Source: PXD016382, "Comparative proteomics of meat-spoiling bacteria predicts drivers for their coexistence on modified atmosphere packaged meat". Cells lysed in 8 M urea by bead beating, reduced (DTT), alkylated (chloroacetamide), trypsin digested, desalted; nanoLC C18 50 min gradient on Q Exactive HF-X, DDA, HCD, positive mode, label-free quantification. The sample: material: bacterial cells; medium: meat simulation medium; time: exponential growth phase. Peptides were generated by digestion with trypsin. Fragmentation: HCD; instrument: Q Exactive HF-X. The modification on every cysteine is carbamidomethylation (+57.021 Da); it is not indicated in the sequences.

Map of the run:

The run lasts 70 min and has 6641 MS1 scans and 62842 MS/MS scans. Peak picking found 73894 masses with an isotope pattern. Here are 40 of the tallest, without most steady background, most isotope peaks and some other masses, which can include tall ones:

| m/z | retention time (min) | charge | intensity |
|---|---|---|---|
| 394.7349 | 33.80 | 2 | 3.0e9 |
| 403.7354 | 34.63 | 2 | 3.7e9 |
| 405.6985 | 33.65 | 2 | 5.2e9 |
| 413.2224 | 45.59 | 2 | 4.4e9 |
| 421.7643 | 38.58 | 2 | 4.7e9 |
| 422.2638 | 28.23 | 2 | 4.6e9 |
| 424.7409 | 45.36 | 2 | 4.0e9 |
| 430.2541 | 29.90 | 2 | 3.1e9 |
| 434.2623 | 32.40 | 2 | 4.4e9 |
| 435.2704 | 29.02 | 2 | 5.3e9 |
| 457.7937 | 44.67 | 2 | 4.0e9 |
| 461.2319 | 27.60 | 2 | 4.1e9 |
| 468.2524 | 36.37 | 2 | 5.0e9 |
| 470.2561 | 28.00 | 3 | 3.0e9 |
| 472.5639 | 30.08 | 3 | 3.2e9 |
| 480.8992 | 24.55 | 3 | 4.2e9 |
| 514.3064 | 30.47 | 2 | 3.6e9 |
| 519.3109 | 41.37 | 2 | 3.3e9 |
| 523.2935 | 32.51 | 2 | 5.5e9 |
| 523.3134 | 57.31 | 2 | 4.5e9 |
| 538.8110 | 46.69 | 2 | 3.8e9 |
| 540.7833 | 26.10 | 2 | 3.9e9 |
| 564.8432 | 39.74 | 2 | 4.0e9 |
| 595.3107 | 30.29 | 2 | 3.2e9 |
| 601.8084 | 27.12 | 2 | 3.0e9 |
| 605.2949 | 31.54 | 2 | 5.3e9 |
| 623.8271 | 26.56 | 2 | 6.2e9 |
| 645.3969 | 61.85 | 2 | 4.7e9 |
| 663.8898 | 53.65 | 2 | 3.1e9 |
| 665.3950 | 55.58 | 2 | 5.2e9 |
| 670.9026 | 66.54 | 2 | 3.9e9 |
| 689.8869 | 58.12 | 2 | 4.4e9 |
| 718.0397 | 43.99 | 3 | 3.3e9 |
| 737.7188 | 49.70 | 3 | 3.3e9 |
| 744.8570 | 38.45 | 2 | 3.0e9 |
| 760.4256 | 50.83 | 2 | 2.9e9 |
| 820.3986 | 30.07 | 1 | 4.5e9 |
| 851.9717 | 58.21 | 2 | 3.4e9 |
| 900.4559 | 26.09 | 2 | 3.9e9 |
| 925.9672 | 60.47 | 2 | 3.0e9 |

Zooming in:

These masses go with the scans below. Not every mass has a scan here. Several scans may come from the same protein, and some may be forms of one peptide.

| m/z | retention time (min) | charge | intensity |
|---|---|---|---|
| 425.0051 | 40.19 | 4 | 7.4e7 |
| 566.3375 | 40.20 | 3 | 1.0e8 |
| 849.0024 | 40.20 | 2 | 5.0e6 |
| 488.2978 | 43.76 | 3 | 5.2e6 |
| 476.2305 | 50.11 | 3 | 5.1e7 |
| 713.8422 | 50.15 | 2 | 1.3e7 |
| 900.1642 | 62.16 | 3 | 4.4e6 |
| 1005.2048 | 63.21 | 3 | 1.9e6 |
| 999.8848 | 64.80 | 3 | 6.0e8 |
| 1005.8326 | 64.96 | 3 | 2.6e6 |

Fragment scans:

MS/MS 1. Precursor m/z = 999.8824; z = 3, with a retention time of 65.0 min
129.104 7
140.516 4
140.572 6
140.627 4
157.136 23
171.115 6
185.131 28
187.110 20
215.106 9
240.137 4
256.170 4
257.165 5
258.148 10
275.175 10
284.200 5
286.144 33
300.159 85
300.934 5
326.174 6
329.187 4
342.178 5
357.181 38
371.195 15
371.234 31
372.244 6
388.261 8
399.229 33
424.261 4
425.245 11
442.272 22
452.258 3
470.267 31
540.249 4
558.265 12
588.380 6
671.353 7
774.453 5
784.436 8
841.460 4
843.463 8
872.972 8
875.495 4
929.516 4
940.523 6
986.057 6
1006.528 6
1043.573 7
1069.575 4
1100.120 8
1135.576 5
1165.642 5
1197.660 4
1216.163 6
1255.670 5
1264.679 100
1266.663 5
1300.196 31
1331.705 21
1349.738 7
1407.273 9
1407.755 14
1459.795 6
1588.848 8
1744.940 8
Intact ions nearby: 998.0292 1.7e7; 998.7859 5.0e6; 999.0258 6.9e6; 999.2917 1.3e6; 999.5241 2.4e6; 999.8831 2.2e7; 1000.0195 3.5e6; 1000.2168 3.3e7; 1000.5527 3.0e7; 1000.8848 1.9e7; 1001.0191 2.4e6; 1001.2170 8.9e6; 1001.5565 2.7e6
Best hit: LADVAPTMLDLLGVEKPVEMTGESLIQK - 99%
Protein: 2,3-bisphosphoglycerate-independent phosphoglycerate mutase (gpmI, A0AAW9K1F3)
Fragment assignments:
  275.175 y(2) +QK
  388.261 y(3) +I
  588.380 y(5) +SL
  774.453 y(7) +GE
  875.495 y(8) +T
  1006.528 y(9) +M
  1135.576 y(10) +E
  1331.705 y(12) +PV
  1459.795 y(13) +K
  1588.848 y(14) +E
  1744.940 y(16) +GV
  872.972 y(16)++
  929.516 y(17)++ +L
  986.057 y(18)++ +L
  1043.573 y(19)++ +D
  1100.120 y(20)++ +L
  1165.642 y(21)++ +M
  1216.163 y(22)++ +T
  1264.679 y(23)++ +P
  1300.196 y(24)++ +A
  1349.738 y(25)++ +V
  185.131 b(2) +LA
  300.159 b(3) +D
  399.229 b(4) +V
  470.267 b(5) +A
  129.104 y(1)-H2O
  257.165 y(2)-H2O
  258.148 y(2)-NH3
  371.234 y(3)-NH3
  452.258 b(5)-H2O
  157.136 a(2)
  442.272 a(5)
  171.115 int(VA)
  187.110 int(DV-CO)
  215.106 int(DV)
  284.200 int(LLG)
  286.144 int(ADV)
  326.174 int(PVE)
  357.181 int(ADVA)
  558.265 int(PTMLD)
  671.353 int(PTMLDL)

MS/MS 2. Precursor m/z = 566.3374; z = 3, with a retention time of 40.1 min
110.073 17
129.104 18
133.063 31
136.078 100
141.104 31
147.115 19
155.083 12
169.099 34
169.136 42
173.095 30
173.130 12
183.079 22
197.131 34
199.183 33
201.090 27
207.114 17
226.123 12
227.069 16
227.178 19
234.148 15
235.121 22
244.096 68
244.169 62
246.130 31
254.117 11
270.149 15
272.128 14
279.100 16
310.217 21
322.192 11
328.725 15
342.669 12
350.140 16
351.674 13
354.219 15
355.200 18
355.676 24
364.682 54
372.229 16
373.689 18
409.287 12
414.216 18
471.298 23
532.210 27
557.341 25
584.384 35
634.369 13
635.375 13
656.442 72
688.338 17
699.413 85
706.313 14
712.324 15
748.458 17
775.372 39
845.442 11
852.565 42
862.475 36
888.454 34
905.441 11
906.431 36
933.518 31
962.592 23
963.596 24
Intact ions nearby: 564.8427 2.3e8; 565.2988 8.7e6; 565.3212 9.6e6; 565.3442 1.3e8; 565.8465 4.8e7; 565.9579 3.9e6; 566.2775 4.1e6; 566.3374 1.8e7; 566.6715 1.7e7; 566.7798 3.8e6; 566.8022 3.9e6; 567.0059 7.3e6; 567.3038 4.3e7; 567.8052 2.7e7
Best hit: PHTAHTTVPVPVIVTK - 60% or none of these - 40%
Protein: 2,3-bisphosphoglycerate-independent phosphoglycerate mutase (gpmI, A0AAW9K1F3), if the peptide is right
Fragment assignments:
  147.115 y(1) +K
  656.442 y(6)
  328.725 y(6)++
  852.565 y(8) +PV
  235.121 b(2) +PH
  373.689 b(7)++
  845.442 b(8) +V
  129.104 y(1)-H2O
  364.682 b(7)-H2O++
  414.216 b(8)-H2O++
  110.073 Imm-H

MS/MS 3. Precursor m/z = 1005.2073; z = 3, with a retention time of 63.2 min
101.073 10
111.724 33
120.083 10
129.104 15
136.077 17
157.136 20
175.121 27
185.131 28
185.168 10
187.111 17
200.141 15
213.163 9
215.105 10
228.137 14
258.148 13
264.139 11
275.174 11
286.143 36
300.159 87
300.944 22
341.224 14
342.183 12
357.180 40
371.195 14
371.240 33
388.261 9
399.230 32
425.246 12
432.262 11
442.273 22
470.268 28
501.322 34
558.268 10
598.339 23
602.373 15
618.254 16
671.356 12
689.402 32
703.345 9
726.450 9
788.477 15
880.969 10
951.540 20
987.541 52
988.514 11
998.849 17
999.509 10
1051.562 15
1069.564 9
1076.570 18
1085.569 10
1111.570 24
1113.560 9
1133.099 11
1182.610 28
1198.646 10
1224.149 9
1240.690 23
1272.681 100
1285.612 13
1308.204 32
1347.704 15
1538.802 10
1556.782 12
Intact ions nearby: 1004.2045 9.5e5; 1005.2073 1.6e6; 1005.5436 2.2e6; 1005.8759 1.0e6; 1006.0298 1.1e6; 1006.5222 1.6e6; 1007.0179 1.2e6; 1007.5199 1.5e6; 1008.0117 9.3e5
Compared with scan 1, the neutral mass is about 15.97 Da heavier. Recurring here: that scan's b(2), b(3), b(4), b(5), y(2) and y(3). Shifted by that mass, divided by the ion's charge: that scan's y(12) to 1347.704, y(16)++ to 880.969, y(19)++ to 1051.562, y(22)++ to 1224.149, y(23)++ to 1272.681.
Best hit: LADVAPTMLDLLGVEKPVEM[Oxidation]TGESLIQK - 90%
Protein: 2,3-bisphosphoglycerate-independent phosphoglycerate mutase (gpmI, A0AAW9K1F3)
Fragment assignments:
  275.174 y(2) +QK
  388.261 y(3) +I
  1347.704 y(12)
  880.969 y(16)++
  1051.562 y(19)++ +DLL
  1224.149 y(22)++ +TML
  1272.681 y(23)++ +P
  1308.204 y(24)++ +A
  185.131 b(2) +LA
  300.159 b(3) +D
  399.230 b(4) +V
  470.268 b(5) +A
  129.104 y(1)-H2O
  258.148 y(2)-NH3
  371.240 y(3)-NH3
  1240.690 y(23)-CH4SO++
  987.541 b(19)-H2O++
  157.136 a(2)
  442.273 a(5)
  286.143 int(ADV)
  357.180 int(ADVA)
  558.268 int(PTMLD)
  671.356 int(PTMLDL)
  101.073 Imm-Q

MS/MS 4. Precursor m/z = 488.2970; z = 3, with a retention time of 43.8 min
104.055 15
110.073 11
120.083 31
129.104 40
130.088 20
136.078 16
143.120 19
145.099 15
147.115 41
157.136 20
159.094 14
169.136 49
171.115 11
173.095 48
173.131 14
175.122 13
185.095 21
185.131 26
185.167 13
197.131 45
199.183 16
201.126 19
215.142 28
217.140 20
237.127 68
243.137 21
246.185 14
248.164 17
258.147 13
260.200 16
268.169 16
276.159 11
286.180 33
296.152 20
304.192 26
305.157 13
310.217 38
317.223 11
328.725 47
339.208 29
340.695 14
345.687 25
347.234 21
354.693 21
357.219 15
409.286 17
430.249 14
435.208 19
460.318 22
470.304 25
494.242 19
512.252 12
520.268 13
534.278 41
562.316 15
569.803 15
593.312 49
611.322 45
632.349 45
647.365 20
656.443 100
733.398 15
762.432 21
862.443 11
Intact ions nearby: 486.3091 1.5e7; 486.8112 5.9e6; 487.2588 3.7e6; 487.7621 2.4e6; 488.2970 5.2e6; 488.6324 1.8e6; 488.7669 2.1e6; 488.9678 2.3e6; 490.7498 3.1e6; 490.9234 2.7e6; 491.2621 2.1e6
Best hit: TAHTTVPVPVIVTK - 99%
Protein: 2,3-bisphosphoglycerate-independent phosphoglycerate mutase (gpmI, A0AAW9K1F3)
Fragment assignments:
  147.115 y(1) +K
  248.164 y(2) +T
  347.234 y(3) +V
  460.318 y(4) +I
  656.443 y(6) +PV
  328.725 y(6)++
  173.095 b(2) +TA
  512.252 b(5) +HTT
  611.322 b(6) +V
  354.693 b(7)++ +P
  129.104 y(1)-H2O
  130.088 y(1)-NH3
  494.242 b(5)-H2O
  593.312 b(6)-H2O
  345.687 b(7)-H2O++
  145.099 a(2)
  310.217 int(PVI)
  409.286 int(VPVI)
  110.073 Imm-H

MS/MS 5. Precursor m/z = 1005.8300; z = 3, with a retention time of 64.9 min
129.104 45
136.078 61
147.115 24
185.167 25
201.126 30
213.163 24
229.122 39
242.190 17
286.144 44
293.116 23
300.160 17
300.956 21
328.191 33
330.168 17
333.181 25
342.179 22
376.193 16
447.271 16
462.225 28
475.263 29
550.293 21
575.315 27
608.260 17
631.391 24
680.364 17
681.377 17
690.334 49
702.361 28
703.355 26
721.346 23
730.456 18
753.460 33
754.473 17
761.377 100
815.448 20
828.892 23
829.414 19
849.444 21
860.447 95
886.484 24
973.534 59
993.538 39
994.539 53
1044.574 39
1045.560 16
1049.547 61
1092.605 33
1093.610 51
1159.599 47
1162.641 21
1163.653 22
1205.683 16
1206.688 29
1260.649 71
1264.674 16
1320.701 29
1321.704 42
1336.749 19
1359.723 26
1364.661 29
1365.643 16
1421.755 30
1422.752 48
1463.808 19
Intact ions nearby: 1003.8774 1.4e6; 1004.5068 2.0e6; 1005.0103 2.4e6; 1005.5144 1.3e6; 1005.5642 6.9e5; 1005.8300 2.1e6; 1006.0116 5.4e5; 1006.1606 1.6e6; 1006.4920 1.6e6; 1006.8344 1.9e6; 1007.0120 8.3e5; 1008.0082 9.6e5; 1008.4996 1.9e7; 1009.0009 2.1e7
Best hit: VETYDLKPEMSAYEVTDALVADIEADK - 99%
Protein: 2,3-bisphosphoglycerate-independent phosphoglycerate mutase (gpmI, A0AAW9K1F3)
Fragment assignments:
  147.115 y(1) +K
  333.181 y(3) +AD
  462.225 y(4) +E
  575.315 y(5) +I
  690.334 y(6) +D
  761.377 y(7) +A
  860.447 y(8) +V
  973.534 y(9) +L
  1044.574 y(10) +A
  1159.599 y(11) +D
  1260.649 y(12) +T
  1359.723 y(13) +V
  680.364 y(13)++
  229.122 b(2) +VE
  330.168 b(3) +T
  608.260 b(5) +YD
  721.346 b(6) +L
  849.444 b(7) +K
  1364.661 b(12)
  828.892 b(14)++ +YE
  129.104 y(1)-H2O
  201.126 a(2)
  185.167 int(LV-CO)
  213.163 int(LV)
  242.190 int(LK)
  286.144 int(VAD)
  293.116 int(YE)
  300.160 int(DAL)
  136.078 Imm-Y

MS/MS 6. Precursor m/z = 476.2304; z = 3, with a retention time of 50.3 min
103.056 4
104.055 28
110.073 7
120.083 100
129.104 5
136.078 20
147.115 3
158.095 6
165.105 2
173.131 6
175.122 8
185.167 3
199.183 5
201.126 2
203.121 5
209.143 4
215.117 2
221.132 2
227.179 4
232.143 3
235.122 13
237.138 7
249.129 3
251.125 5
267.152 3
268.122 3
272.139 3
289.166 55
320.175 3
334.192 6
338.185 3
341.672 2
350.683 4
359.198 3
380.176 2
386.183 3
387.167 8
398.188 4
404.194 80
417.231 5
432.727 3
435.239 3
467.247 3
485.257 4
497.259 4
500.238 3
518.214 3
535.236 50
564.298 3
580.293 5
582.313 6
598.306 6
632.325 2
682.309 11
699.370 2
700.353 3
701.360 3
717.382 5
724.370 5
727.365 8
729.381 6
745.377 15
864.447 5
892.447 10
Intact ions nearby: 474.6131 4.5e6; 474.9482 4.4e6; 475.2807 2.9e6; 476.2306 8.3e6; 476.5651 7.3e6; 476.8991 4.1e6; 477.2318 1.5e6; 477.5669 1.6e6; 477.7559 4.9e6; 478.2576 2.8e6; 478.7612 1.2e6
Best hit: YPHVTFFMN[Deamidated]GGR - 99%
Protein: 2,3-bisphosphoglycerate-independent phosphoglycerate mutase (gpmI, A0AAW9K1F3)
Fragment assignments:
  175.122 y(1) +R
  232.143 y(2) +G
  289.166 y(3) +G
  404.194 y(4) +N[Deamidated]
  535.236 y(5) +M
  268.122 y(5)++
  682.309 y(6) +F
  398.188 b(3) +YPH
  497.259 b(4) +V
  598.306 b(5) +T
  745.377 b(6) +F
  892.447 b(7) +F
  158.095 y(1)-NH3
  215.117 y(2)-NH3
  272.139 y(3)-NH3
  386.183 y(4)-H2O
  387.167 y(4)-NH3
  518.214 y(5)-NH3
  380.176 b(3)-H2O
  580.293 b(5)-H2O
  727.365 b(6)-H2O
  717.382 a(6)
  864.447 a(7)
  173.131 int(VT-CO)
  201.126 int(VT)
  209.143 int(HV-CO)
  221.132 int(TF-CO)
  235.122 int(PH)
  237.138 int(HV)
  249.129 int(TF)
  320.175 int(HVT-H2O)
  334.192 int(PHV)
  338.185 int(HVT)
  435.239 int(PHVT)
  485.257 int(HVTF)
  582.313 int(PHVTF)
  729.381 int(PHVTFF)
  104.055 Imm-M
  110.073 Imm-H
  120.083 Imm-F
  136.078 Imm-Y

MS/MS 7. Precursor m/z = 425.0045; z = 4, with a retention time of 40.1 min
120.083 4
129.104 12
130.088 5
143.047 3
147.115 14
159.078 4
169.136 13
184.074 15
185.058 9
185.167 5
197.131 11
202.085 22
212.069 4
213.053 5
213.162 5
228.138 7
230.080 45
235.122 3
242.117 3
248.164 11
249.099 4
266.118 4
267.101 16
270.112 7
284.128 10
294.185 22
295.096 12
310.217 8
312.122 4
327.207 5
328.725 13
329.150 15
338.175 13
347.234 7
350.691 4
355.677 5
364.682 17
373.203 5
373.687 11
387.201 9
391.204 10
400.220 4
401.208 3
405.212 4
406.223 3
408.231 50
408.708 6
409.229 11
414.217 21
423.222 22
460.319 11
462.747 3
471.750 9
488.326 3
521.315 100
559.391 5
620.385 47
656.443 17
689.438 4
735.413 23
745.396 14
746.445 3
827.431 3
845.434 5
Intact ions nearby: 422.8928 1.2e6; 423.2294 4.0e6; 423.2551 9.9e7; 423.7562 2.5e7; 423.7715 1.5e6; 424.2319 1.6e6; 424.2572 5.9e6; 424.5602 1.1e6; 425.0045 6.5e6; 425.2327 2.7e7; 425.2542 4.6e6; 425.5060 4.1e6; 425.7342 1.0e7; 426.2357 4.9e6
Relative to scan 4, the neutral mass is about 234.12 Da heavier. Recurring here: that scan's y(1), y(2), y(3), y(4), y(6) and y(6)++. Shifted by that mass, divided by the ion's charge: scan 4's b(6) to 845.434 (b(8) here), b(7)++ to 471.750 (b(9)++ here).
Best hit: PHTAHTTVPVPVIVTK - 99%
Protein: 2,3-bisphosphoglycerate-independent phosphoglycerate mutase (gpmI, A0AAW9K1F3)
Fragment assignments:
  147.115 y(1) +K
  248.164 y(2) +T
  347.234 y(3) +V
  460.319 y(4) +I
  559.391 y(5) +V
  656.443 y(6) +P
  328.725 y(6)++
  235.122 b(2) +PH
  373.687 b(7)++
  845.434 b(8) +V
  423.222 b(8)++
  471.750 b(9)++ +P
  129.104 y(1)-H2O
  130.088 y(1)-NH3
  364.682 b(7)-H2O++
  827.431 b(8)-H2O
  414.217 b(8)-H2O++
  462.747 b(9)-H2O++
  294.185 int(PVP)
  310.217 int(PVI)

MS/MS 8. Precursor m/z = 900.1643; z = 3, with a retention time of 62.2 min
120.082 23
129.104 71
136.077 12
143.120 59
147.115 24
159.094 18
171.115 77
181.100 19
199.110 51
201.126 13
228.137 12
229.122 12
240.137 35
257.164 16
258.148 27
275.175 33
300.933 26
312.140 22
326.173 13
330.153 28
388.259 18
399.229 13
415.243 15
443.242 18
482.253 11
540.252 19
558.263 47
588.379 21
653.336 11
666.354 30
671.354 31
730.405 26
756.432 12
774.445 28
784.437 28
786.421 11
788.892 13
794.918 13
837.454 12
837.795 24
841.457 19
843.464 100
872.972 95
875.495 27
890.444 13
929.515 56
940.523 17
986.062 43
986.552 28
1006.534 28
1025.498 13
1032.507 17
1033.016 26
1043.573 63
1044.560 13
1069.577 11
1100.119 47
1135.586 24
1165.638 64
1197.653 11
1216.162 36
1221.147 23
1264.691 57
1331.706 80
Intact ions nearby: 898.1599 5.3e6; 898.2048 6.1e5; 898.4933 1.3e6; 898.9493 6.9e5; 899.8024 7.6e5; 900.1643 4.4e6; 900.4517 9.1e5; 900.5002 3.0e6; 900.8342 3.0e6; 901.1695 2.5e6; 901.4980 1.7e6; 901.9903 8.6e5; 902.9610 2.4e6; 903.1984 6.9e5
Compared with scan 1, the neutral mass is about 299.15 Da lighter. Shared peaks include that scan's y(16)++, y(17)++, y(18)++, y(19)++, y(20)++, y(21)++, y(22)++ and y(23)++. Shifted by that mass: that scan's b(5) to 171.115 (b(2) here).
Best hit: VAPTMLDLLGVEKPVEMTGESLIQK - 99%
Protein: 2,3-bisphosphoglycerate-independent phosphoglycerate mutase (gpmI, A0AAW9K1F3)
Fragment assignments:
  147.115 y(1) +K
  275.175 y(2) +Q
  388.259 y(3) +I
  588.379 y(5) +SL
  774.445 y(7) +GE
  875.495 y(8) +T
  1006.534 y(9) +M
  1135.586 y(10) +E
  1331.706 y(12) +PV
  666.354 y(12)++
  730.405 y(13)++ +K
  794.918 y(14)++ +E
  872.972 y(16)++ +GV
  929.515 y(17)++ +L
  986.062 y(18)++ +L
  1043.573 y(19)++ +D
  1100.119 y(20)++ +L
  1165.638 y(21)++ +M
  1216.162 y(22)++ +T
  1264.691 y(23)++ +P
  843.464 y(23)+++
  171.115 b(2) +VA
  841.457 b(8)
  129.104 y(1)-H2O
  257.164 y(2)-H2O
  258.148 y(2)-NH3
  756.432 y(7)-H2O
  786.421 y(14)-NH3++
  482.253 b(5)-H2O
  143.120 a(2)
  181.100 int(PT-H2O)
  199.110 int(PT)
  201.126 int(SL)
  229.122 int(LD)
  312.140 int(PTM-H2O)
  326.173 int(PVE)
  330.153 int(PTM)
  399.229 int(DLLG)
  558.263 int(PTMLD)
  671.354 int(PTMLDL)

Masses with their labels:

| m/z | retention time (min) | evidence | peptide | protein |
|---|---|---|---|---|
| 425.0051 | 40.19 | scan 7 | PHTAHTTVPVPVIVTK | gpmI |
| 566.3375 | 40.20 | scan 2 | PHTAHTTVPVPVIVTK (uncertain) | gpmI, if the peptide is right |
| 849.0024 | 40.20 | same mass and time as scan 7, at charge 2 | PHTAHTTVPVPVIVTK | gpmI |
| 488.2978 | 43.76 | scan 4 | TAHTTVPVPVIVTK | gpmI |
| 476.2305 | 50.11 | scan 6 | YPHVTFFMN[Deamidated]GGR | gpmI |
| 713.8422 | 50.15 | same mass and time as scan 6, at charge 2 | YPHVTFFMN[Deamidated]GGR | gpmI |
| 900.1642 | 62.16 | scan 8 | VAPTMLDLLGVEKPVEMTGESLIQK | gpmI |
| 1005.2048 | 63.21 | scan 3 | LADVAPTMLDLLGVEKPVEM[Oxidation]TGESLIQK | gpmI |
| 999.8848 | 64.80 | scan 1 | LADVAPTMLDLLGVEKPVEMTGESLIQK | gpmI |
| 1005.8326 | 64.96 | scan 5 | VETYDLKPEMSAYEVTDALVADIEADK | gpmI |

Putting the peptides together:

- Scans 1, 3, 4, 5, 6, 7 and 8: 6 peptides of 2,3-bisphosphoglycerate-independent phosphoglycerate mutase (gpmI, A0AAW9K1F3). These scans cover residues 335-346, 363-389, 456-471 and 482-509 of its 509 residues. Scan 2 may belong here too.